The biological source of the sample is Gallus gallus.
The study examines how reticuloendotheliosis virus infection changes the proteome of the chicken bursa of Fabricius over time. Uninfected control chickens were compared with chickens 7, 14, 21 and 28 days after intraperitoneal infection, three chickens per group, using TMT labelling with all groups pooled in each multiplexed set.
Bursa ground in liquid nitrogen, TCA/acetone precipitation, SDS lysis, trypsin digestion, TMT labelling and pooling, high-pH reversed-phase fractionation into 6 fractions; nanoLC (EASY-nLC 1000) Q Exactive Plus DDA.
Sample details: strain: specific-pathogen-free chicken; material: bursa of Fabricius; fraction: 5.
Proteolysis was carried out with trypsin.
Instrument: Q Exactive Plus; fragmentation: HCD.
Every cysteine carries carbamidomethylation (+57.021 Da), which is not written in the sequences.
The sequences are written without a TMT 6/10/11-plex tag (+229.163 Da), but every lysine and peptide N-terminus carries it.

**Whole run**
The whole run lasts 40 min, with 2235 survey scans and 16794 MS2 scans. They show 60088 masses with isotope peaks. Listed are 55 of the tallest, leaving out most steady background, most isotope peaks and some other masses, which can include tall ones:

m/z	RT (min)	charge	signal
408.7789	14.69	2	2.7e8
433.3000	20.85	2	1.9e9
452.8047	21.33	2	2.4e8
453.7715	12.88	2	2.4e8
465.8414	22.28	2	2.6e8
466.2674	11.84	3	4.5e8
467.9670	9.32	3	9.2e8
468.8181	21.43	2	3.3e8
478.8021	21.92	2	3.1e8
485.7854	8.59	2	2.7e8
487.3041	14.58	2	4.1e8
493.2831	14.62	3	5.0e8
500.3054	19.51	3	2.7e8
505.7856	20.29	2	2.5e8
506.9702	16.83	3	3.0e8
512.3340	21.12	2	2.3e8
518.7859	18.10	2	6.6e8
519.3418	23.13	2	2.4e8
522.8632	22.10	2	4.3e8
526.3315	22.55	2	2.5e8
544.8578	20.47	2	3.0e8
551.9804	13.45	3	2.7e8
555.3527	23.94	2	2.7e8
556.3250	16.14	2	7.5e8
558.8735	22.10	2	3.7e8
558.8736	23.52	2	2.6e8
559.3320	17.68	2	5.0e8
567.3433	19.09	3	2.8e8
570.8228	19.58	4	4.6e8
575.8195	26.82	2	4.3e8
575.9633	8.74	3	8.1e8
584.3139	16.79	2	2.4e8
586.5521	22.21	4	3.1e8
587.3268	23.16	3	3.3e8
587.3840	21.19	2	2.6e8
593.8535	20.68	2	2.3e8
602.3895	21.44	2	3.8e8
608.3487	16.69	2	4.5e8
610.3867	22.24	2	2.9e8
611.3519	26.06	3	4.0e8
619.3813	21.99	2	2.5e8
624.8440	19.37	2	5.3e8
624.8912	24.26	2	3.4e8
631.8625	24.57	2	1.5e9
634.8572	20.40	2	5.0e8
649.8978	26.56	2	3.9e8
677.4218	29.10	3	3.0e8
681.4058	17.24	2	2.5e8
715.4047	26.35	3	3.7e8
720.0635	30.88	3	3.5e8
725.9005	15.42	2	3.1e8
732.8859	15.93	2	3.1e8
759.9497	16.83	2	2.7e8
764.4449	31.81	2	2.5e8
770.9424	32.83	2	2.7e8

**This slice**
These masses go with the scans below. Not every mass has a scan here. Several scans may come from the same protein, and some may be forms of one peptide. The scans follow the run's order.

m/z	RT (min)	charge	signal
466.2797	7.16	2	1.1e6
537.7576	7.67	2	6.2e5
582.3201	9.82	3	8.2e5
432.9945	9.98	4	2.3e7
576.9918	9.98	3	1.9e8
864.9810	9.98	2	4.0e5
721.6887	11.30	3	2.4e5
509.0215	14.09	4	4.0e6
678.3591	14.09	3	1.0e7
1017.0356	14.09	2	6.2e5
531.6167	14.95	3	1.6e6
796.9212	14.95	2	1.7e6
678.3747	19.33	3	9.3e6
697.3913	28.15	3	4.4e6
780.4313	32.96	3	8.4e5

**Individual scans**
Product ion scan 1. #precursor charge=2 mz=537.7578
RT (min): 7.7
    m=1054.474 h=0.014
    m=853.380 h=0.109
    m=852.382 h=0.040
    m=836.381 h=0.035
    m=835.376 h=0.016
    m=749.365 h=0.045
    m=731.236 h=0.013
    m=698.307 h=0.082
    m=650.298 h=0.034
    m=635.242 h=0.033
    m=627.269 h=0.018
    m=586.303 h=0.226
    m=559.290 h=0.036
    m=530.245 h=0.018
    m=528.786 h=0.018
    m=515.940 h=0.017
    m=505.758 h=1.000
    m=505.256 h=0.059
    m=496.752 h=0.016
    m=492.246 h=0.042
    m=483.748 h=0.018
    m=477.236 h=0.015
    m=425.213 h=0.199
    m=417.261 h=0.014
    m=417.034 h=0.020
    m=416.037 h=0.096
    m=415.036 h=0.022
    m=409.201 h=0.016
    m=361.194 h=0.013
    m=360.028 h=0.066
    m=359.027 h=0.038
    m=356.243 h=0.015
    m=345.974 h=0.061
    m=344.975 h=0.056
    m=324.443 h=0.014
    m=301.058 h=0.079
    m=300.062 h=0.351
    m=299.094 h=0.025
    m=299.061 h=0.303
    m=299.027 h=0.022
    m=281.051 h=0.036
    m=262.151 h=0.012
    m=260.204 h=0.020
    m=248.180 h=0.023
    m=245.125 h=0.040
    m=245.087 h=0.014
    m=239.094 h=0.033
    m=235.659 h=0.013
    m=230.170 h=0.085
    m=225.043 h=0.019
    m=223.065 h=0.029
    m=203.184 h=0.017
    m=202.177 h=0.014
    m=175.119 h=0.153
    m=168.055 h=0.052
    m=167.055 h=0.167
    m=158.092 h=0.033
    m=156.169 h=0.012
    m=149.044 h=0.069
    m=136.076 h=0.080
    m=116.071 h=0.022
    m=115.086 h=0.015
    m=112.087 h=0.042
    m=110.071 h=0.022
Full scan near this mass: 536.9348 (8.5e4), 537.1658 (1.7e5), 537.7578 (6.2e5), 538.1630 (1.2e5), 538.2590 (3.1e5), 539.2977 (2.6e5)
Assignment: M[Oxidation]ASDYSR (prob. 0.99)
Protein: HECT-type E3 ubiquitin transferase (HERC1, A0A8V1A1N8)
Annotation:
    m=1054.474 h=0.014 = ?
    m=853.380 h=0.109 = ?
    m=852.382 h=0.040 = ?
    m=836.381 h=0.035 = ?
    m=835.376 h=0.016 = ?
    m=749.365 h=0.045 = b5-CH4SO
    m=731.236 h=0.013 = ?
    m=698.307 h=0.082 = y6
    m=650.298 h=0.034 = b4
    m=635.242 h=0.033 = ?
    m=627.269 h=0.018 = y5
    m=586.303 h=0.226 = b4-CH4SO
    m=559.290 h=0.036 = ?
    m=530.245 h=0.018 = ?
    m=528.786 h=0.018 = ?
    m=515.940 h=0.017 = ?
    m=505.758 h=1.000 = parent-CH4SO 2+
    m=505.256 h=0.059 = ?
    m=496.752 h=0.016 = ?
    m=492.246 h=0.042 = ?
    m=483.748 h=0.018 = ?
    m=477.236 h=0.015 = ?
    m=425.213 h=0.199 = y3
    m=417.261 h=0.014 = ?
    m=417.034 h=0.020 = ?
    m=416.037 h=0.096 = ?
    m=415.036 h=0.022 = ?
    m=409.201 h=0.016 = ?
    m=361.194 h=0.013 = ?
    m=360.028 h=0.066 = ?
    m=359.027 h=0.038 = ?
    m=356.243 h=0.015 = ?
    m=345.974 h=0.061 = ?
    m=344.975 h=0.056 = ?
    m=324.443 h=0.014 = ?
    m=301.058 h=0.079 = ?
    m=300.062 h=0.351 = ?
    m=299.094 h=0.025 = ?
    m=299.061 h=0.303 = ?
    m=299.027 h=0.022 = ?
    m=281.051 h=0.036 = ?
    m=262.151 h=0.012 = y2
    m=260.204 h=0.020 = ?
    m=248.180 h=0.023 = ?
    m=245.125 h=0.040 = y2-NH3
    m=245.087 h=0.014 = ?
    m=239.094 h=0.033 = ?
    m=235.659 h=0.013 = ?
    m=230.170 h=0.085 = tag ion
    m=225.043 h=0.019 = ?
    m=223.065 h=0.029 = ?
    m=203.184 h=0.017 = ?
    m=202.177 h=0.014 = ?
    m=175.119 h=0.153 = y1
    m=168.055 h=0.052 = ?
    m=167.055 h=0.167 = ?
    m=158.092 h=0.033 = y1-NH3
    m=156.169 h=0.012 = ?
    m=149.044 h=0.069 = ?
    m=136.076 h=0.080 = imm(Y)
    m=116.071 h=0.022 = ?
    m=115.086 h=0.015 = ?
    m=112.087 h=0.042 = imm(R-NH3)
    m=110.071 h=0.022 = ?

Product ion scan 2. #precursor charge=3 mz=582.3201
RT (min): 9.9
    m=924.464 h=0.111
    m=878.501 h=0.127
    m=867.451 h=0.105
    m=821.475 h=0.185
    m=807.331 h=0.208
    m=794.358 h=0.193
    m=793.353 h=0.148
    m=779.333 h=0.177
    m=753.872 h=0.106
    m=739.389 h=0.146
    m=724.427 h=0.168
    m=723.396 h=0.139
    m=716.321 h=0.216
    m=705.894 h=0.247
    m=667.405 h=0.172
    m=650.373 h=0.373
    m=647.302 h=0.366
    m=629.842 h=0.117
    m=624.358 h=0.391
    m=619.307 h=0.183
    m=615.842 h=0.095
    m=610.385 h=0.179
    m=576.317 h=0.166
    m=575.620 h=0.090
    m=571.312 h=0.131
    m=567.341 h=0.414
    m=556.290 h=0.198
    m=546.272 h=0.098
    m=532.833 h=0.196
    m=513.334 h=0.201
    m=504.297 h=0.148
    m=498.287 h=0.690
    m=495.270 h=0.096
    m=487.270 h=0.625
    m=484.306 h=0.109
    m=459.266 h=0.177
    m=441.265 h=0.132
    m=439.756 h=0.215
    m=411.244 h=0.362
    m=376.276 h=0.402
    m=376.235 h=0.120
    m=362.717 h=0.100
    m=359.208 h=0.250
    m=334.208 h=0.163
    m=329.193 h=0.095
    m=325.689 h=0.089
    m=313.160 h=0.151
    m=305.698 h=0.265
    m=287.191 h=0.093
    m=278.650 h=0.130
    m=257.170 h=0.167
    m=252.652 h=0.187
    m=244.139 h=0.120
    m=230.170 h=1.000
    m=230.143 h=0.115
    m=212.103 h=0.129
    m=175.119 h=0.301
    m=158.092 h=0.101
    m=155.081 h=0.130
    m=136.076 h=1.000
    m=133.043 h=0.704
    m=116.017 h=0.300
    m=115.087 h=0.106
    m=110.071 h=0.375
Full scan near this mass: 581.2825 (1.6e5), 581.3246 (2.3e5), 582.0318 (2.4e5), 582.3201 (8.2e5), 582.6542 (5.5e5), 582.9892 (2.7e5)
Assignment: GPGGP[Oxidation]QQGPGGPHK (prob. 0.70)
Protein: Splicing factor proline and glutamine rich (SFPQ, A0A1D5P8I3), if the peptide is right
Annotation:
    m=924.464 h=0.111 = b8
    m=878.501 h=0.127 = y7
    m=867.451 h=0.105 = b7
    m=821.475 h=0.185 = y6
    m=807.331 h=0.208 = ?
    m=794.358 h=0.193 = ?
    m=793.353 h=0.148 = ?
    m=779.333 h=0.177 = ?
    m=753.872 h=0.106 = ?
    m=739.389 h=0.146 = b6
    m=724.427 h=0.168 = y5
    m=723.396 h=0.139 = ?
    m=716.321 h=0.216 = ?
    m=705.894 h=0.247 = ?
    m=667.405 h=0.172 = y4
    m=650.373 h=0.373 = y4-NH3
    m=647.302 h=0.366 = ?
    m=629.842 h=0.117 = ?
    m=624.358 h=0.391 = ?
    m=619.307 h=0.183 = ?
    m=615.842 h=0.095 = ?
    m=610.385 h=0.179 = y3
    m=576.317 h=0.166 = parent-H2O 3+
    m=575.620 h=0.090 = ?
    m=571.312 h=0.131 = ?
    m=567.341 h=0.414 = ?
    m=556.290 h=0.198 = ?
    m=546.272 h=0.098 = ?
    m=532.833 h=0.196 = ?
    m=513.334 h=0.201 = y2
    m=504.297 h=0.148 = ?
    m=498.287 h=0.690 = b4
    m=495.270 h=0.096 = y8-NH3 2+
    m=487.270 h=0.625 = ?
    m=484.306 h=0.109 = ?
    m=459.266 h=0.177 = ?
    m=441.265 h=0.132 = b3
    m=439.756 h=0.215 = y7 2+
    m=411.244 h=0.362 = y6 2+
    m=376.276 h=0.402 = y1
    m=376.235 h=0.120 = ?
    m=362.717 h=0.100 = y5 2+
    m=359.208 h=0.250 = ?
    m=334.208 h=0.163 = y4 2+
    m=329.193 h=0.095 = ?
    m=325.689 h=0.089 = y4-NH3 2+
    m=313.160 h=0.151 = ?
    m=305.698 h=0.265 = y3 2+
    m=287.191 h=0.093 = b1
    m=278.650 h=0.130 = ?
    m=257.170 h=0.167 = y2 2+
    m=252.652 h=0.187 = ?
    m=244.139 h=0.120 = ?
    m=230.170 h=1.000 = tag ion
    m=230.143 h=0.115 = ?
    m=212.103 h=0.129 = internal PGG
    m=175.119 h=0.301 = ?
    m=158.092 h=0.101 = ?
    m=155.081 h=0.130 = ?
    m=136.076 h=1.000 = ?
    m=133.043 h=0.704 = ?
    m=116.017 h=0.300 = ?
    m=115.087 h=0.106 = ?
    m=110.071 h=0.375 = imm(H)

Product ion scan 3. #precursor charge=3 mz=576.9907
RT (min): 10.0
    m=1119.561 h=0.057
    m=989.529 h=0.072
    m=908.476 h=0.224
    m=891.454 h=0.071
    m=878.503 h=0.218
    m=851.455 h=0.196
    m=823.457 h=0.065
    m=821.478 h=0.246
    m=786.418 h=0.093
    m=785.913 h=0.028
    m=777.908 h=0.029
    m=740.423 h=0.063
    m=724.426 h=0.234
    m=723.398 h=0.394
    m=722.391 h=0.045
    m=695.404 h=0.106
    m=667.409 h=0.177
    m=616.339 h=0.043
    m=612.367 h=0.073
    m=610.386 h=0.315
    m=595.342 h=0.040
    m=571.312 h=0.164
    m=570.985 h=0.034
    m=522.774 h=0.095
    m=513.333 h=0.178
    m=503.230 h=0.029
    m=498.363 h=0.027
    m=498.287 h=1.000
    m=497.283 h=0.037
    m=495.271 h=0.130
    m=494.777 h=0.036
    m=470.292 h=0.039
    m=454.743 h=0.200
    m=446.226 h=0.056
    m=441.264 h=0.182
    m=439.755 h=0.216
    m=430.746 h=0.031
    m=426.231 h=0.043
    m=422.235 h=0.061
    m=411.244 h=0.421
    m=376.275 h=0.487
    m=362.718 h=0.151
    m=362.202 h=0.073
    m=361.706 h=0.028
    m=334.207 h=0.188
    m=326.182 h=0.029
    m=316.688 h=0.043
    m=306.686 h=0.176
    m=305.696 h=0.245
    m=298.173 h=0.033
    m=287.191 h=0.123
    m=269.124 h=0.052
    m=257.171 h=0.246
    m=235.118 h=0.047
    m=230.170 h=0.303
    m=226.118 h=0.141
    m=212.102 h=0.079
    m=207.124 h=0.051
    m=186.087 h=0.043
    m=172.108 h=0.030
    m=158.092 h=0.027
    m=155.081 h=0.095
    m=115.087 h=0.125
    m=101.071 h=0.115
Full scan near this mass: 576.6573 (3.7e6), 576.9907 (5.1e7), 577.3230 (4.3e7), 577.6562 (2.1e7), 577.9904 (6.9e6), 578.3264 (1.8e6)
Assignment: GPGGPQQGPGGPHK (prob. 0.99)
Protein: Splicing factor proline and glutamine rich (SFPQ, A0A1D5P8I3)
Annotation:
    m=1119.561 h=0.057 = ?
    m=989.529 h=0.072 = y8-NH3
    m=908.476 h=0.224 = b8
    m=891.454 h=0.071 = b8-NH3
    m=878.503 h=0.218 = y7
    m=851.455 h=0.196 = b7
    m=823.457 h=0.065 = a7
    m=821.478 h=0.246 = y6
    m=786.418 h=0.093 = ?
    m=785.913 h=0.028 = ?
    m=777.908 h=0.029 = ?
    m=740.423 h=0.063 = ?
    m=724.426 h=0.234 = y5
    m=723.398 h=0.394 = b6
    m=722.391 h=0.045 = ?
    m=695.404 h=0.106 = a6
    m=667.409 h=0.177 = y4
    m=616.339 h=0.043 = y10 2+
    m=612.367 h=0.073 = ?
    m=610.386 h=0.315 = y3
    m=595.342 h=0.040 = b5
    m=571.312 h=0.164 = parent-NH3 3+
    m=570.985 h=0.034 = parent-H2O 3+
    m=522.774 h=0.095 = ?
    m=513.333 h=0.178 = y2
    m=503.230 h=0.029 = ?
    m=498.363 h=0.027 = ?
    m=498.287 h=1.000 = b4
    m=497.283 h=0.037 = ?
    m=495.271 h=0.130 = y8-NH3 2+
    m=494.777 h=0.036 = ?
    m=470.292 h=0.039 = a4
    m=454.743 h=0.200 = ?
    m=446.226 h=0.056 = ?
    m=441.264 h=0.182 = b3
    m=439.755 h=0.216 = y7 2+
    m=430.746 h=0.031 = ?
    m=426.231 h=0.043 = ?
    m=422.235 h=0.061 = ?
    m=411.244 h=0.421 = y6 2+
    m=376.275 h=0.487 = y1
    m=362.718 h=0.151 = y5 2+
    m=362.202 h=0.073 = ?
    m=361.706 h=0.028 = ?
    m=334.207 h=0.188 = y4 2+
    m=326.182 h=0.029 = ?
    m=316.688 h=0.043 = ?
    m=306.686 h=0.176 = ?
    m=305.696 h=0.245 = y3 2+
    m=298.173 h=0.033 = ?
    m=287.191 h=0.123 = b1
    m=269.124 h=0.052 = internal GPGG
    m=257.171 h=0.246 = y2 2+
    m=235.118 h=0.047 = internal PH
    m=230.170 h=0.303 = tag ion
    m=226.118 h=0.141 = internal PQ
    m=212.102 h=0.079 = internal PGG
    m=207.124 h=0.051 = internal PH-CO
    m=186.087 h=0.043 = internal QG
    m=172.108 h=0.030 = ?
    m=158.092 h=0.027 = internal QG-CO
    m=155.081 h=0.095 = internal PG
    m=115.087 h=0.125 = ?
    m=101.071 h=0.115 = imm(Q)

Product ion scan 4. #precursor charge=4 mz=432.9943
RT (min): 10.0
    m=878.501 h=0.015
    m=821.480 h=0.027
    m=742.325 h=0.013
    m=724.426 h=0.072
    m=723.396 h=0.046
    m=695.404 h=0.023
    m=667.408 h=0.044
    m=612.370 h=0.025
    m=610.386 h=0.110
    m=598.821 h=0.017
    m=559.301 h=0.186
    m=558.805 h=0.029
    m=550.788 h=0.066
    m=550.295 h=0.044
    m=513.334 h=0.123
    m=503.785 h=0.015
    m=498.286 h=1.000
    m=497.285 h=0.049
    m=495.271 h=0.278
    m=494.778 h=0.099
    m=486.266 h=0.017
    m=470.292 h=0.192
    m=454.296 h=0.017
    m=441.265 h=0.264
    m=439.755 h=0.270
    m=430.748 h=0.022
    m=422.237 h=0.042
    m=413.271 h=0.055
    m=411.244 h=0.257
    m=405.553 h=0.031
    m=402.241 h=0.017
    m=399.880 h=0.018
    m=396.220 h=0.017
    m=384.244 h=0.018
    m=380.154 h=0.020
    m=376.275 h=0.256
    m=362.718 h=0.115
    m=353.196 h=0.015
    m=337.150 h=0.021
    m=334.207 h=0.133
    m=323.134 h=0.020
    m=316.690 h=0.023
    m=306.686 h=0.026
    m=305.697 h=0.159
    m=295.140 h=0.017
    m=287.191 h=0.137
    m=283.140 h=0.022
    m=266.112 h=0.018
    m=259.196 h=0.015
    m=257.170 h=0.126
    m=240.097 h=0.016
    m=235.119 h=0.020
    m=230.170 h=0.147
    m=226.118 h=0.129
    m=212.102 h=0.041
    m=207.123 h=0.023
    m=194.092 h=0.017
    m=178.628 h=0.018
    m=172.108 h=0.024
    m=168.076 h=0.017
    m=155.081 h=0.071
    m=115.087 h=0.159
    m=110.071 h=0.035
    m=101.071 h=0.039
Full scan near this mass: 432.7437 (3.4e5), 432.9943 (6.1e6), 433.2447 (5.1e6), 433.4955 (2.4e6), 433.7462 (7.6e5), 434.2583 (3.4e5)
Same neutral mass as scan 3, in a different charge state and at about the same time. Shared peaks include that scan's y4, y4 2+, y5, y5 2+, y6, y6 2+, y7 and y7 2+.
Assignment: GPGGPQQGPGGPHK (prob. 0.99)
Protein: Splicing factor proline and glutamine rich (SFPQ, A0A1D5P8I3)
Annotation:
    m=878.501 h=0.015 = y7
    m=821.480 h=0.027 = y6
    m=742.325 h=0.013 = ?
    m=724.426 h=0.072 = y5
    m=723.396 h=0.046 = b6
    m=695.404 h=0.023 = a6
    m=667.408 h=0.044 = y4
    m=612.370 h=0.025 = ?
    m=610.386 h=0.110 = y3
    m=598.821 h=0.017 = ?
    m=559.301 h=0.186 = y9-NH3 2+
    m=558.805 h=0.029 = ?
    m=550.788 h=0.066 = ?
    m=550.295 h=0.044 = ?
    m=513.334 h=0.123 = y2
    m=503.785 h=0.015 = y8 2+
    m=498.286 h=1.000 = b4
    m=497.285 h=0.049 = ?
    m=495.271 h=0.278 = y8-NH3 2+
    m=494.778 h=0.099 = ?
    m=486.266 h=0.017 = ?
    m=470.292 h=0.192 = a4
    m=454.296 h=0.017 = ?
    m=441.265 h=0.264 = b3
    m=439.755 h=0.270 = y7 2+
    m=430.748 h=0.022 = ?
    m=422.237 h=0.042 = ?
    m=413.271 h=0.055 = a3
    m=411.244 h=0.257 = y6 2+
    m=405.553 h=0.031 = ?
    m=402.241 h=0.017 = ?
    m=399.880 h=0.018 = ?
    m=396.220 h=0.017 = ?
    m=384.244 h=0.018 = b2
    m=380.154 h=0.020 = ?
    m=376.275 h=0.256 = y1
    m=362.718 h=0.115 = y5 2+
    m=353.196 h=0.015 = ?
    m=337.150 h=0.021 = ?
    m=334.207 h=0.133 = y4 2+
    m=323.134 h=0.020 = ?
    m=316.690 h=0.023 = ?
    m=306.686 h=0.026 = ?
    m=305.697 h=0.159 = y3 2+
    m=295.140 h=0.017 = ?
    m=287.191 h=0.137 = b1
    m=283.140 h=0.022 = internal GPQ
    m=266.112 h=0.018 = ?
    m=259.196 h=0.015 = a1
    m=257.170 h=0.126 = y2 2+
    m=240.097 h=0.016 = ?
    m=235.119 h=0.020 = internal PH
    m=230.170 h=0.147 = tag ion
    m=226.118 h=0.129 = internal PQ
    m=212.102 h=0.041 = internal PGG
    m=207.123 h=0.023 = internal PH-CO
    m=194.092 h=0.017 = ?
    m=178.628 h=0.018 = ?
    m=172.108 h=0.024 = ?
    m=168.076 h=0.017 = ?
    m=155.081 h=0.071 = internal PG
    m=115.087 h=0.159 = ?
    m=110.071 h=0.035 = imm(H)
    m=101.071 h=0.039 = imm(Q)

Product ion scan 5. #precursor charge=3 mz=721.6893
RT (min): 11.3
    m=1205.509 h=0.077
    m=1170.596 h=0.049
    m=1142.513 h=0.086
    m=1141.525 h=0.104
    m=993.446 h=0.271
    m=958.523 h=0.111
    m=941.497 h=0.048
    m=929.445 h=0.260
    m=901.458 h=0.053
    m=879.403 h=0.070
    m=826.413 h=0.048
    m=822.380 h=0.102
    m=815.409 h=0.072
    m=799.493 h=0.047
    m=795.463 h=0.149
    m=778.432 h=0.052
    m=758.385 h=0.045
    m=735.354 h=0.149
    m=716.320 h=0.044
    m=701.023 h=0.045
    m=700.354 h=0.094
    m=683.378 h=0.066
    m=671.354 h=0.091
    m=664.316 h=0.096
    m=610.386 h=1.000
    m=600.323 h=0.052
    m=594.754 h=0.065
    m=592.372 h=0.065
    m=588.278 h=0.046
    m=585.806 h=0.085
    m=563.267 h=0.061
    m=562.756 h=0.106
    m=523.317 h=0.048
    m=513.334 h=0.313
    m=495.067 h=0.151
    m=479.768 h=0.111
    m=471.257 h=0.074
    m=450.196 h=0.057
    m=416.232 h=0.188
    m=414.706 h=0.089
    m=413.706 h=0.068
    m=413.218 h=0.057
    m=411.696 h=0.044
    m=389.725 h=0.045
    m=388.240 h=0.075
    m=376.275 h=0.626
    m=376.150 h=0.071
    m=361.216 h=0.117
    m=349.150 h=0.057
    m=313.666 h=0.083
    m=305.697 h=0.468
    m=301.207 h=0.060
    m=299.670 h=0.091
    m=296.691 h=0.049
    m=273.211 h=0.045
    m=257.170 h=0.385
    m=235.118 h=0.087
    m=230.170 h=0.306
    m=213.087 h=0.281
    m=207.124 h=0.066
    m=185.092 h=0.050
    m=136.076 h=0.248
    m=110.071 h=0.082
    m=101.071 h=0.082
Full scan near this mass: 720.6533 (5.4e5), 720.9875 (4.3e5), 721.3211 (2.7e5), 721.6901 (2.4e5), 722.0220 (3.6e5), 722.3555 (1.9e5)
Assignment: ADM[Oxidation]TASGNPDYGQPHK (prob. 0.99)
Protein: Fli-1 proto-oncogene, ETS transcription factor (FLI1, A0A8V0ZMI8)
Annotation:
    m=1205.509 h=0.077 = ?
    m=1170.596 h=0.049 = y8
    m=1142.513 h=0.086 = ?
    m=1141.525 h=0.104 = b10-CH4SO
    m=993.446 h=0.271 = b8
    m=958.523 h=0.111 = y6
    m=941.497 h=0.048 = y6-NH3
    m=929.445 h=0.260 = b8-CH4SO
    m=901.458 h=0.053 = ?
    m=879.403 h=0.070 = b7
    m=826.413 h=0.048 = ?
    m=822.380 h=0.102 = b6
    m=815.409 h=0.072 = b7-CH4SO
    m=799.493 h=0.047 = ?
    m=795.463 h=0.149 = y5
    m=778.432 h=0.052 = y5-NH3
    m=758.385 h=0.045 = b6-CH4SO
    m=735.354 h=0.149 = b5
    m=716.320 h=0.044 = ?
    m=701.023 h=0.045 = ?
    m=700.354 h=0.094 = parent-CH4SO 3+
    m=683.378 h=0.066 = ?
    m=671.354 h=0.091 = b5-CH4SO
    m=664.316 h=0.096 = b4
    m=610.386 h=1.000 = y3
    m=600.323 h=0.052 = ?
    m=594.754 h=0.065 = ?
    m=592.372 h=0.065 = y3-H2O
    m=588.278 h=0.046 = ?
    m=585.806 h=0.085 = y8 2+
    m=563.267 h=0.061 = b3
    m=562.756 h=0.106 = ?
    m=523.317 h=0.048 = ?
    m=513.334 h=0.313 = y2
    m=495.067 h=0.151 = ?
    m=479.768 h=0.111 = y6 2+
    m=471.257 h=0.074 = y6-NH3 2+
    m=450.196 h=0.057 = ?
    m=416.232 h=0.188 = b2
    m=414.706 h=0.089 = ?
    m=413.706 h=0.068 = ?
    m=413.218 h=0.057 = ?
    m=411.696 h=0.044 = ?
    m=389.725 h=0.045 = y5-NH3 2+
    m=388.240 h=0.075 = a2
    m=376.275 h=0.626 = y1
    m=376.150 h=0.071 = internal PDY
    m=361.216 h=0.117 = y4-NH3 2+
    m=349.150 h=0.057 = internal YGQ
    m=313.666 h=0.083 = ?
    m=305.697 h=0.468 = y3 2+
    m=301.207 h=0.060 = b1
    m=299.670 h=0.091 = ?
    m=296.691 h=0.049 = ?
    m=273.211 h=0.045 = a1
    m=257.170 h=0.385 = y2 2+
    m=235.118 h=0.087 = internal PH
    m=230.170 h=0.306 = tag ion
    m=213.087 h=0.281 = internal PD
    m=207.124 h=0.066 = internal PH-CO
    m=185.092 h=0.050 = internal PD-CO
    m=136.076 h=0.248 = imm(Y)
    m=110.071 h=0.082 = imm(H)
    m=101.071 h=0.082 = imm(Q)

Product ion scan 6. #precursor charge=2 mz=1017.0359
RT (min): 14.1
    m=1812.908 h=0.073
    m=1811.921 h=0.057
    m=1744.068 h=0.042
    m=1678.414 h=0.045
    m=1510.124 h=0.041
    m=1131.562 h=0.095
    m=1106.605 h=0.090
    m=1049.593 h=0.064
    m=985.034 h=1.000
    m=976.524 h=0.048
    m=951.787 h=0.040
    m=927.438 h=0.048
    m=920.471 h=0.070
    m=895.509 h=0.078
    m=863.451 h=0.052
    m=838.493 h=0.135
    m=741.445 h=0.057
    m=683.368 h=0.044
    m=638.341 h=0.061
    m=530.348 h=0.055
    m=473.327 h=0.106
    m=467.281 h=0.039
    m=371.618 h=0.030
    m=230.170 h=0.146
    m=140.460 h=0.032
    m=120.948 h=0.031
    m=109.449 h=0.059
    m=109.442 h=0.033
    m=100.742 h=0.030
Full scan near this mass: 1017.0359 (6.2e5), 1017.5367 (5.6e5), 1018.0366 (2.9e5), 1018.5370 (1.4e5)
Assignment: GPM[Oxidation]GGGPQGPGGPPGGGPK (prob. 0.90)
Protein: Splicing factor proline and glutamine rich (SFPQ, A0A1D5P8I3)
Annotation:
    m=1812.908 h=0.073 = ?
    m=1811.921 h=0.057 = ?
    m=1744.068 h=0.042 = ?
    m=1678.414 h=0.045 = ?
    m=1510.124 h=0.041 = ?
    m=1131.562 h=0.095 = b12-CH4SO
    m=1106.605 h=0.090 = y11
    m=1049.593 h=0.064 = y10
    m=985.034 h=1.000 = parent-CH4SO 2+
    m=976.524 h=0.048 = ?
    m=951.787 h=0.040 = ?
    m=927.438 h=0.048 = b8
    m=920.471 h=0.070 = b9-CH4SO
    m=895.509 h=0.078 = y8
    m=863.451 h=0.052 = b8-CH4SO
    m=838.493 h=0.135 = y7
    m=741.445 h=0.057 = y6
    m=683.368 h=0.044 = ?
    m=638.341 h=0.061 = b6-CH4SO
    m=530.348 h=0.055 = y3
    m=473.327 h=0.106 = y2
    m=467.281 h=0.039 = b3-CH4SO
    m=371.618 h=0.030 = ?
    m=230.170 h=0.146 = tag ion
    m=140.460 h=0.032 = ?
    m=120.948 h=0.031 = ?
    m=109.449 h=0.059 = ?
    m=109.442 h=0.033 = ?
    m=100.742 h=0.030 = ?

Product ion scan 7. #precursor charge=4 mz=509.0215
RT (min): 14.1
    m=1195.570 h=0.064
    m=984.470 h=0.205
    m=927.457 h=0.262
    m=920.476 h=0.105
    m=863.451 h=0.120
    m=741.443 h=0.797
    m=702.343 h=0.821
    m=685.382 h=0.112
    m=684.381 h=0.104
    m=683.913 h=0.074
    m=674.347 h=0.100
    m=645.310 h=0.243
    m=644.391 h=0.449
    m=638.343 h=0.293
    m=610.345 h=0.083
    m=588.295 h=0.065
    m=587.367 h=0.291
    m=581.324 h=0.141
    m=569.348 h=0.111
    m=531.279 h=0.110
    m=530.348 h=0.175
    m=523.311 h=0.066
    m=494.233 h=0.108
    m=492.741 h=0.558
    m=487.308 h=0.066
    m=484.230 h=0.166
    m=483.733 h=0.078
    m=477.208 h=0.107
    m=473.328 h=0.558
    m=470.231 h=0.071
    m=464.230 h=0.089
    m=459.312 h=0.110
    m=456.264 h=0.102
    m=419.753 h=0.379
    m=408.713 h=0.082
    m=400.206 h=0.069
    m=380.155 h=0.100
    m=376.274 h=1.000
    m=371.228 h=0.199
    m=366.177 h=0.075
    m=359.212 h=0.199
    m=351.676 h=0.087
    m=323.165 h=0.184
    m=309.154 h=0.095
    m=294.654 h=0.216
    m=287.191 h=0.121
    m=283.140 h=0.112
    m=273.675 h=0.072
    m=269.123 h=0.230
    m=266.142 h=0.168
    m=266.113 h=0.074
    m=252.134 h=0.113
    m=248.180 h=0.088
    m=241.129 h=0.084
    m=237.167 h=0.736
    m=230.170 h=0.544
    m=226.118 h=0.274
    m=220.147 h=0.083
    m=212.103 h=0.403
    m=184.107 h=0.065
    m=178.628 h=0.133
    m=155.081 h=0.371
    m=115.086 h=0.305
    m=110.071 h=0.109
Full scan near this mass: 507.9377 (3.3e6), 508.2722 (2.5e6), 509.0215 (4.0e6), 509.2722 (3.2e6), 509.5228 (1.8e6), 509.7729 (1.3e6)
Same neutral mass as scan 6, at another charge and at about the same time. Shared peaks include that scan's b8, y2, y3 and y6.
Assignment: GPM[Oxidation]GGGPQGPGGPPGGGPK (prob. 0.99)
Protein: Splicing factor proline and glutamine rich (SFPQ, A0A1D5P8I3)
Annotation:
    m=1195.570 h=0.064 = b12
    m=984.470 h=0.205 = b9
    m=927.457 h=0.262 = b8
    m=920.476 h=0.105 = b9-CH4SO
    m=863.451 h=0.120 = b8-CH4SO
    m=741.443 h=0.797 = y6
    m=702.343 h=0.821 = b6
    m=685.382 h=0.112 = ?
    m=684.381 h=0.104 = ?
    m=683.913 h=0.074 = ?
    m=674.347 h=0.100 = a6
    m=645.310 h=0.243 = ?
    m=644.391 h=0.449 = y5
    m=638.343 h=0.293 = b6-CH4SO
    m=610.345 h=0.083 = ?
    m=588.295 h=0.065 = b4
    m=587.367 h=0.291 = y4
    m=581.324 h=0.141 = b5-CH4SO
    m=569.348 h=0.111 = ?
    m=531.279 h=0.110 = b3
    m=530.348 h=0.175 = y3
    m=523.311 h=0.066 = ?
    m=494.233 h=0.108 = internal PQGPGG
    m=492.741 h=0.558 = ?
    m=487.308 h=0.066 = ?
    m=484.230 h=0.166 = ?
    m=483.733 h=0.078 = ?
    m=477.208 h=0.107 = ?
    m=473.328 h=0.558 = y2
    m=470.231 h=0.071 = ?
    m=464.230 h=0.089 = ?
    m=459.312 h=0.110 = ?
    m=456.264 h=0.102 = ?
    m=419.753 h=0.379 = y7 2+
    m=408.713 h=0.082 = ?
    m=400.206 h=0.069 = ?
    m=380.155 h=0.100 = ?
    m=376.274 h=1.000 = y1
    m=371.228 h=0.199 = y6 2+
    m=366.177 h=0.075 = internal PPGGG
    m=359.212 h=0.199 = ?
    m=351.676 h=0.087 = ?
    m=323.165 h=0.184 = ?
    m=309.154 h=0.095 = internal PGGP
    m=294.654 h=0.216 = ?
    m=287.191 h=0.121 = b1
    m=283.140 h=0.112 = internal GPQ
    m=273.675 h=0.072 = ?
    m=269.123 h=0.230 = internal GGGP
    m=266.142 h=0.168 = ?
    m=266.113 h=0.074 = ?
    m=252.134 h=0.113 = internal GPP
    m=248.180 h=0.088 = ?
    m=241.129 h=0.084 = ?
    m=237.167 h=0.736 = y2 2+
    m=230.170 h=0.544 = tag ion
    m=226.118 h=0.274 = internal PQ
    m=220.147 h=0.083 = ?
    m=212.103 h=0.403 = internal GGP
    m=184.107 h=0.065 = ?
    m=178.628 h=0.133 = ?
    m=155.081 h=0.371 = internal GP
    m=115.086 h=0.305 = ?
    m=110.071 h=0.109 = ?

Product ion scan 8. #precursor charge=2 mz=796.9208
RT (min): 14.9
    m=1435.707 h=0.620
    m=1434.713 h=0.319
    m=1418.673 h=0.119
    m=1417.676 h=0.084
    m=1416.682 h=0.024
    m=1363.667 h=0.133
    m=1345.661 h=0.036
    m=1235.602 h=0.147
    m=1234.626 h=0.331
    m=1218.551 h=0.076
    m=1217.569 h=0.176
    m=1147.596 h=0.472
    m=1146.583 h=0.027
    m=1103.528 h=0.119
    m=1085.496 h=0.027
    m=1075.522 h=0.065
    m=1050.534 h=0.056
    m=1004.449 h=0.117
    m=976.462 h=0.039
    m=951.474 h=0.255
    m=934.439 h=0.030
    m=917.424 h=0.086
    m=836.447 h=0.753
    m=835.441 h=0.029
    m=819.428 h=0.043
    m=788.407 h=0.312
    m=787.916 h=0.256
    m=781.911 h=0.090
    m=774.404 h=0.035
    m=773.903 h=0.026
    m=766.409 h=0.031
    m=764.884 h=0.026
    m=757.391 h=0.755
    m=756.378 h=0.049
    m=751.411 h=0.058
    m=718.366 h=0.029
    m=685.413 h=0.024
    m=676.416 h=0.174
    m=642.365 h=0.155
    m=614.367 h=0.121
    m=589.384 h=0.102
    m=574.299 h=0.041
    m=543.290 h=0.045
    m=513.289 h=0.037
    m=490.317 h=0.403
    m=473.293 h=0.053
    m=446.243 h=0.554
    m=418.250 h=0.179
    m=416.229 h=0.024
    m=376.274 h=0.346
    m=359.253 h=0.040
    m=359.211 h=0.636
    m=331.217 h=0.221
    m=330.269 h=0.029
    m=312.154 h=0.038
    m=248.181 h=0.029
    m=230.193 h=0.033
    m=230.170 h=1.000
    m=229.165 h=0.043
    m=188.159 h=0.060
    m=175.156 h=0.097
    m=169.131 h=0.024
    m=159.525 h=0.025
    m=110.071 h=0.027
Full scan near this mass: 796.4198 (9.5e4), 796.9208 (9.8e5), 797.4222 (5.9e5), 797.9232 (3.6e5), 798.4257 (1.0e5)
Assignment: ESPVDCSVNK (prob. 0.99)
Protein: Fli-1 proto-oncogene, ETS transcription factor (FLI1, A0A8V0ZMI8)
Annotation:
    m=1435.707 h=0.620 = ?
    m=1434.713 h=0.319 = ?
    m=1418.673 h=0.119 = ?
    m=1417.676 h=0.084 = ?
    m=1416.682 h=0.024 = ?
    m=1363.667 h=0.133 = ?
    m=1345.661 h=0.036 = ?
    m=1235.602 h=0.147 = ?
    m=1234.626 h=0.331 = y9
    m=1218.551 h=0.076 = ?
    m=1217.569 h=0.176 = b9
    m=1147.596 h=0.472 = y8
    m=1146.583 h=0.027 = ?
    m=1103.528 h=0.119 = b8
    m=1085.496 h=0.027 = ?
    m=1075.522 h=0.065 = a8
    m=1050.534 h=0.056 = y7
    m=1004.449 h=0.117 = b7
    m=976.462 h=0.039 = a7
    m=951.474 h=0.255 = y6
    m=934.439 h=0.030 = y6-NH3
    m=917.424 h=0.086 = b6
    m=836.447 h=0.753 = y5
    m=835.441 h=0.029 = ?
    m=819.428 h=0.043 = y5-NH3
    m=788.407 h=0.312 = parent-NH3 2+
    m=787.916 h=0.256 = parent-H2O 2+
    m=781.911 h=0.090 = ?
    m=774.404 h=0.035 = ?
    m=773.903 h=0.026 = ?
    m=766.409 h=0.031 = ?
    m=764.884 h=0.026 = ?
    m=757.391 h=0.755 = b5
    m=756.378 h=0.049 = ?
    m=751.411 h=0.058 = ?
    m=718.366 h=0.029 = ?
    m=685.413 h=0.024 = ?
    m=676.416 h=0.174 = y4
    m=642.365 h=0.155 = b4
    m=614.367 h=0.121 = a4
    m=589.384 h=0.102 = y3
    m=574.299 h=0.041 = y8 2+
    m=543.290 h=0.045 = b3
    m=513.289 h=0.037 = ?
    m=490.317 h=0.403 = y2
    m=473.293 h=0.053 = y2-NH3
    m=446.243 h=0.554 = b2
    m=418.250 h=0.179 = a2
    m=416.229 h=0.024 = ?
    m=376.274 h=0.346 = y1
    m=359.253 h=0.040 = ?
    m=359.211 h=0.636 = b1
    m=331.217 h=0.221 = a1
    m=330.269 h=0.029 = ?
    m=312.154 h=0.038 = internal PVD
    m=248.181 h=0.029 = ?
    m=230.193 h=0.033 = ?
    m=230.170 h=1.000 = tag ion
    m=229.165 h=0.043 = ?
    m=188.159 h=0.060 = ?
    m=175.156 h=0.097 = ?
    m=169.131 h=0.024 = ?
    m=159.525 h=0.025 = ?
    m=110.071 h=0.027 = ?

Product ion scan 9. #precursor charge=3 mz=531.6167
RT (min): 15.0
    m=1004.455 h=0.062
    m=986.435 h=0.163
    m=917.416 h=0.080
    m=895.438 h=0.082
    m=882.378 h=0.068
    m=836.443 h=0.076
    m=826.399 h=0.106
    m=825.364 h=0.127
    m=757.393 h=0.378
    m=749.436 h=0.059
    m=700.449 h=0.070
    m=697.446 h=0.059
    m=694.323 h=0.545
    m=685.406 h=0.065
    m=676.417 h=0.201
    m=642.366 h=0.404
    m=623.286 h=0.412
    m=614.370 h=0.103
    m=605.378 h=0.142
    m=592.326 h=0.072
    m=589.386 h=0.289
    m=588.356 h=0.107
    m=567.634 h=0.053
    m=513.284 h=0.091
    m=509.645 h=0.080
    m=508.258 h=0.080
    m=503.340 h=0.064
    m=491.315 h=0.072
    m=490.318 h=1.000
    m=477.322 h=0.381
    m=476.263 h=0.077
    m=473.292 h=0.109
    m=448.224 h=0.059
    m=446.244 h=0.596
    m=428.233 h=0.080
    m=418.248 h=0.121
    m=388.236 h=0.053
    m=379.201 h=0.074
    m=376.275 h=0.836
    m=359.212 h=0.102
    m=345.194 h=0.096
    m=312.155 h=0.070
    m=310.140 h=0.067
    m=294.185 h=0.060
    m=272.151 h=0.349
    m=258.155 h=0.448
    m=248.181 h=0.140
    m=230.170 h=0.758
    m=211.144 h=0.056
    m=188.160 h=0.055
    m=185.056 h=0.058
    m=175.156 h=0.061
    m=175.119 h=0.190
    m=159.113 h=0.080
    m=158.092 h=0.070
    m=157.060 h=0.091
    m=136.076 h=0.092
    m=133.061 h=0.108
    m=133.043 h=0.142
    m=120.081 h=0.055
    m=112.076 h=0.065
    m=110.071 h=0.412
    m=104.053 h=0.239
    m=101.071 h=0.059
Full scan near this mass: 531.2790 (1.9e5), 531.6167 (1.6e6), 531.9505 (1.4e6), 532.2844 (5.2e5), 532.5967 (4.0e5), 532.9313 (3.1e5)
The same neutral mass as scan 8, in a different charge state and at about the same time. Recurring here: scan 8's b5, b6, b7, y1, y2, y3, y4 and y5.
Assignment: ESPVDCSVNK (prob. 0.99)
Protein: Fli-1 proto-oncogene, ETS transcription factor (FLI1, A0A8V0ZMI8)
Annotation:
    m=1004.455 h=0.062 = b7
    m=986.435 h=0.163 = b7-H2O
    m=917.416 h=0.080 = b6
    m=895.438 h=0.082 = ?
    m=882.378 h=0.068 = ?
    m=836.443 h=0.076 = y5
    m=826.399 h=0.106 = ?
    m=825.364 h=0.127 = ?
    m=757.393 h=0.378 = b5
    m=749.436 h=0.059 = ?
    m=700.449 h=0.070 = ?
    m=697.446 h=0.059 = ?
    m=694.323 h=0.545 = ?
    m=685.406 h=0.065 = ?
    m=676.417 h=0.201 = y4
    m=642.366 h=0.404 = b4
    m=623.286 h=0.412 = ?
    m=614.370 h=0.103 = a4
    m=605.378 h=0.142 = ?
    m=592.326 h=0.072 = ?
    m=589.386 h=0.289 = y3
    m=588.356 h=0.107 = ?
    m=567.634 h=0.053 = ?
    m=513.284 h=0.091 = ?
    m=509.645 h=0.080 = ?
    m=508.258 h=0.080 = ?
    m=503.340 h=0.064 = ?
    m=491.315 h=0.072 = ?
    m=490.318 h=1.000 = y2
    m=477.322 h=0.381 = ?
    m=476.263 h=0.077 = ?
    m=473.292 h=0.109 = y2-NH3
    m=448.224 h=0.059 = ?
    m=446.244 h=0.596 = b2
    m=428.233 h=0.080 = b2-H2O
    m=418.248 h=0.121 = a2
    m=388.236 h=0.053 = ?
    m=379.201 h=0.074 = ?
    m=376.275 h=0.836 = y1
    m=359.212 h=0.102 = b1
    m=345.194 h=0.096 = ?
    m=312.155 h=0.070 = internal PVD
    m=310.140 h=0.067 = ?
    m=294.185 h=0.060 = ?
    m=272.151 h=0.349 = ?
    m=258.155 h=0.448 = ?
    m=248.181 h=0.140 = ?
    m=230.170 h=0.758 = tag ion
    m=211.144 h=0.056 = ?
    m=188.160 h=0.055 = ?
    m=185.056 h=0.058 = ?
    m=175.156 h=0.061 = ?
    m=175.119 h=0.190 = ?
    m=159.113 h=0.080 = ?
    m=158.092 h=0.070 = ?
    m=157.060 h=0.091 = ?
    m=136.076 h=0.092 = ?
    m=133.061 h=0.108 = ?
    m=133.043 h=0.142 = imm(C(cam))
    m=120.081 h=0.055 = ?
    m=112.076 h=0.065 = ?
    m=110.071 h=0.412 = ?
    m=104.053 h=0.239 = ?
    m=101.071 h=0.059 = ?

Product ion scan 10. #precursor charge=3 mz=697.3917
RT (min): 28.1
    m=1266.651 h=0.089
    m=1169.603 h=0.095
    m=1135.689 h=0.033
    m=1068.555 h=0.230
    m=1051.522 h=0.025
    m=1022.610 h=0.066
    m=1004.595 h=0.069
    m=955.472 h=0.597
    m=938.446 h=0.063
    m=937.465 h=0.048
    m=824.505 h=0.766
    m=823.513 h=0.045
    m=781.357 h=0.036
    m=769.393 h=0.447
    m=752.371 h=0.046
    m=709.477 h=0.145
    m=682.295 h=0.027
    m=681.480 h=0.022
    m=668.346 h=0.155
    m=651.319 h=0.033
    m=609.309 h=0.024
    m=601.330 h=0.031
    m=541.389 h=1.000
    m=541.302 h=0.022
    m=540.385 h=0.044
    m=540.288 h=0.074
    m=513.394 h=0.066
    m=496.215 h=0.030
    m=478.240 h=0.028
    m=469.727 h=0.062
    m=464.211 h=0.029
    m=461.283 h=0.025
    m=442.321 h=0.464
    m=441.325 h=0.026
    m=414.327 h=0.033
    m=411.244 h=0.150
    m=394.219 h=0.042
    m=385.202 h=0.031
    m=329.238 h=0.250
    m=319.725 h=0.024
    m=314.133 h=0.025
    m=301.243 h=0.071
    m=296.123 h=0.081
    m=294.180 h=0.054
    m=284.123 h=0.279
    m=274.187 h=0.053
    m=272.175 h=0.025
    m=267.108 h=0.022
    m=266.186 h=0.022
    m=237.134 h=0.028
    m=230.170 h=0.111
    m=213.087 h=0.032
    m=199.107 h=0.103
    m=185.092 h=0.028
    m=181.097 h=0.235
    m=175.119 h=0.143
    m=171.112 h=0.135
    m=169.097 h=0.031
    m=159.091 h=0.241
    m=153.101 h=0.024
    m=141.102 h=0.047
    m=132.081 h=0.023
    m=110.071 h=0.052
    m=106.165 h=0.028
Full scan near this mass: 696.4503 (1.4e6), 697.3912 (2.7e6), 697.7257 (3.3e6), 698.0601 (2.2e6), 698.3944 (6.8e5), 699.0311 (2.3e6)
Assignment: VIVPADPTLWTQEHVR (prob. 0.99)
Protein: Fli-1 proto-oncogene, ETS transcription factor (FLI1, A0A8V0ZMI8)
Annotation:
    m=1266.651 h=0.089 = y10
    m=1169.603 h=0.095 = y9
    m=1135.689 h=0.033 = b9
    m=1068.555 h=0.230 = y8
    m=1051.522 h=0.025 = y8-NH3
    m=1022.610 h=0.066 = b8
    m=1004.595 h=0.069 = b8-H2O
    m=955.472 h=0.597 = y7
    m=938.446 h=0.063 = y7-NH3
    m=937.465 h=0.048 = y7-H2O
    m=824.505 h=0.766 = b6
    m=823.513 h=0.045 = ?
    m=781.357 h=0.036 = ?
    m=769.393 h=0.447 = y6
    m=752.371 h=0.046 = y6-NH3
    m=709.477 h=0.145 = b5
    m=682.295 h=0.027 = ?
    m=681.480 h=0.022 = a5
    m=668.346 h=0.155 = y5
    m=651.319 h=0.033 = y5-NH3
    m=609.309 h=0.024 = ?
    m=601.330 h=0.031 = ?
    m=541.389 h=1.000 = b3
    m=541.302 h=0.022 = ?
    m=540.385 h=0.044 = ?
    m=540.288 h=0.074 = y4
    m=513.394 h=0.066 = a3
    m=496.215 h=0.030 = internal TQEH
    m=478.240 h=0.028 = y7 2+
    m=469.727 h=0.062 = y7-NH3 2+
    m=464.211 h=0.029 = ?
    m=461.283 h=0.025 = ?
    m=442.321 h=0.464 = b2
    m=441.325 h=0.026 = ?
    m=414.327 h=0.033 = a2
    m=411.244 h=0.150 = y3
    m=394.219 h=0.042 = y3-NH3
    m=385.202 h=0.031 = y6 2+
    m=329.238 h=0.250 = b1
    m=319.725 h=0.024 = ?
    m=314.133 h=0.025 = internal DPT
    m=301.243 h=0.071 = a1
    m=296.123 h=0.081 = internal DPT-H2O
    m=294.180 h=0.054 = ?
    m=284.123 h=0.279 = internal PAD
    m=274.187 h=0.053 = y2
    m=272.175 h=0.025 = ?
    m=267.108 h=0.022 = internal EH
    m=266.186 h=0.022 = ?
    m=237.134 h=0.028 = internal HV
    m=230.170 h=0.111 = tag ion
    m=213.087 h=0.032 = internal DP
    m=199.107 h=0.103 = internal PT
    m=185.092 h=0.028 = internal DP-CO
    m=181.097 h=0.235 = internal PT-H2O
    m=175.119 h=0.143 = y1
    m=171.112 h=0.135 = internal PT-CO
    m=169.097 h=0.031 = internal PA
    m=159.091 h=0.241 = imm(W)
    m=153.101 h=0.024 = ?
    m=141.102 h=0.047 = internal PA-CO
    m=132.081 h=0.023 = ?
    m=110.071 h=0.052 = imm(H)
    m=106.165 h=0.028 = ?

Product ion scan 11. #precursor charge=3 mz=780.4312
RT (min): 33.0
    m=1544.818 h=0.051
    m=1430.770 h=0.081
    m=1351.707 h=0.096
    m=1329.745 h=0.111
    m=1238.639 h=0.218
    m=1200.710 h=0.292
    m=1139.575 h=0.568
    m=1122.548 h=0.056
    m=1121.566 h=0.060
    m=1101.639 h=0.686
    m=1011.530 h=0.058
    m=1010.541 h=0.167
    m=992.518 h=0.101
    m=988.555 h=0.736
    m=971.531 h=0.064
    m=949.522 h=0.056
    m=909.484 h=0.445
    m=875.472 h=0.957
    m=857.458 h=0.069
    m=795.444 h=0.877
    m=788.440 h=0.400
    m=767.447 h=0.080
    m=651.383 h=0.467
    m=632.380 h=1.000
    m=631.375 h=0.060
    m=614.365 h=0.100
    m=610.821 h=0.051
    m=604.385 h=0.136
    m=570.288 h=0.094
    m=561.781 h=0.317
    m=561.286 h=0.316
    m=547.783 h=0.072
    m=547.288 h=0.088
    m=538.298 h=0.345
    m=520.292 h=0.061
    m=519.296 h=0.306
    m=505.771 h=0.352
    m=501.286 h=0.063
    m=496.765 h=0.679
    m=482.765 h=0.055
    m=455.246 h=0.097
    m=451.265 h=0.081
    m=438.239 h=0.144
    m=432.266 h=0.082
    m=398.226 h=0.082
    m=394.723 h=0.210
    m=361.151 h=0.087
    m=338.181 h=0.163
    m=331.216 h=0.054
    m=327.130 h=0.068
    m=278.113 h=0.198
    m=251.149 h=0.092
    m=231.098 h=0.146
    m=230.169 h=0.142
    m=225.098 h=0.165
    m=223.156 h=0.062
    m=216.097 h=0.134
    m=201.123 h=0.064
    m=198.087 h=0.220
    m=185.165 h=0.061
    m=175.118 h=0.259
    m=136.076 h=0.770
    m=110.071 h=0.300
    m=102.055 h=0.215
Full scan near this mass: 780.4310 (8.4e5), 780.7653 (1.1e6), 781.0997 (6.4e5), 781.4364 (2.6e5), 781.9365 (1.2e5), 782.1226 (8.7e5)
Assignment: TTSLYNTEVLLSHLSYLR (prob. 0.99)
Protein: Fli-1 proto-oncogene, ETS transcription factor (FLI1, A0A8V0ZMI8)
Annotation:
    m=1544.818 h=0.051 = ?
    m=1430.770 h=0.081 = ?
    m=1351.707 h=0.096 = ?
    m=1329.745 h=0.111 = y11
    m=1238.639 h=0.218 = b9
    m=1200.710 h=0.292 = y10
    m=1139.575 h=0.568 = b8
    m=1122.548 h=0.056 = b8-NH3
    m=1121.566 h=0.060 = b8-H2O
    m=1101.639 h=0.686 = y9
    m=1011.530 h=0.058 = ?
    m=1010.541 h=0.167 = b7
    m=992.518 h=0.101 = b7-H2O
    m=988.555 h=0.736 = y8
    m=971.531 h=0.064 = y8-NH3
    m=949.522 h=0.056 = ?
    m=909.484 h=0.445 = b6
    m=875.472 h=0.957 = y7
    m=857.458 h=0.069 = y7-H2O
    m=795.444 h=0.877 = b5
    m=788.440 h=0.400 = y6
    m=767.447 h=0.080 = a5
    m=651.383 h=0.467 = y5
    m=632.380 h=1.000 = b4
    m=631.375 h=0.060 = ?
    m=614.365 h=0.100 = b4-H2O
    m=610.821 h=0.051 = ?
    m=604.385 h=0.136 = a4
    m=570.288 h=0.094 = ?
    m=561.781 h=0.317 = ?
    m=561.286 h=0.316 = ?
    m=547.783 h=0.072 = ?
    m=547.288 h=0.088 = ?
    m=538.298 h=0.345 = y4
    m=520.292 h=0.061 = y4-H2O
    m=519.296 h=0.306 = b3
    m=505.771 h=0.352 = ?
    m=501.286 h=0.063 = b3-H2O
    m=496.765 h=0.679 = ?
    m=482.765 h=0.055 = ?
    m=455.246 h=0.097 = ?
    m=451.265 h=0.081 = y3
    m=438.239 h=0.144 = y7 2+
    m=432.266 h=0.082 = b2
    m=398.226 h=0.082 = ?
    m=394.723 h=0.210 = y6 2+
    m=361.151 h=0.087 = ?
    m=338.181 h=0.163 = internal LSH
    m=331.216 h=0.054 = b1
    m=327.130 h=0.068 = ?
    m=278.113 h=0.198 = internal YN
    m=251.149 h=0.092 = internal HL
    m=231.098 h=0.146 = internal TE
    m=230.169 h=0.142 = tag ion
    m=225.098 h=0.165 = internal SH
    m=223.156 h=0.062 = internal HL-CO
    m=216.097 h=0.134 = internal NT
    m=201.123 h=0.064 = internal SL
    m=198.087 h=0.220 = internal NT-H2O
    m=185.165 h=0.061 = ?
    m=175.118 h=0.259 = y1
    m=136.076 h=0.770 = imm(Y)
    m=110.071 h=0.300 = imm(H)
    m=102.055 h=0.215 = imm(E)

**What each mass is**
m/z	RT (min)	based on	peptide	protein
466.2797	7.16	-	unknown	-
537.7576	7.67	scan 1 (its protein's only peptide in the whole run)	M[Oxidation]ASDYSR	HERC1 (rests on one peptide)
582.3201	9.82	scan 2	GPGGP[Oxidation]QQGPGGPHK (uncertain)	SFPQ, if the peptide is right
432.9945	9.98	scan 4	GPGGPQQGPGGPHK	SFPQ
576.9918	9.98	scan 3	GPGGPQQGPGGPHK	SFPQ
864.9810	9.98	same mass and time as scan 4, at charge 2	GPGGPQQGPGGPHK	SFPQ
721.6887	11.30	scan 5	ADM[Oxidation]TASGNPDYGQPHK	FLI1
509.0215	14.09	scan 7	GPM[Oxidation]GGGPQGPGGPPGGGPK	SFPQ
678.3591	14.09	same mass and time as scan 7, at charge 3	GPM[Oxidation]GGGPQGPGGPPGGGPK	SFPQ
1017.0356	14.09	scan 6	GPM[Oxidation]GGGPQGPGGPPGGGPK	SFPQ
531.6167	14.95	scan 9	ESPVDCSVNK	FLI1
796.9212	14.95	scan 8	ESPVDCSVNK	FLI1
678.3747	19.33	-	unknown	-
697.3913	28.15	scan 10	VIVPADPTLWTQEHVR	FLI1
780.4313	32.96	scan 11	TTSLYNTEVLLSHLSYLR	FLI1

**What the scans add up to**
- Scans 3, 4, 6 and 7: 2 peptides of Splicing factor proline and glutamine rich (SFPQ, A0A1D5P8I3). These scans cover residues 46-64 and 162-175 of its 647 residues. Scan 2 may belong here too.
- Scans 5, 8, 9, 10 and 11: 4 peptides of Fli-1 proto-oncogene, ETS transcription factor (FLI1, A0A8V0ZMI8). These scans cover residues 43-58, 89-98, 135-150 and 189-206 of its 443 residues.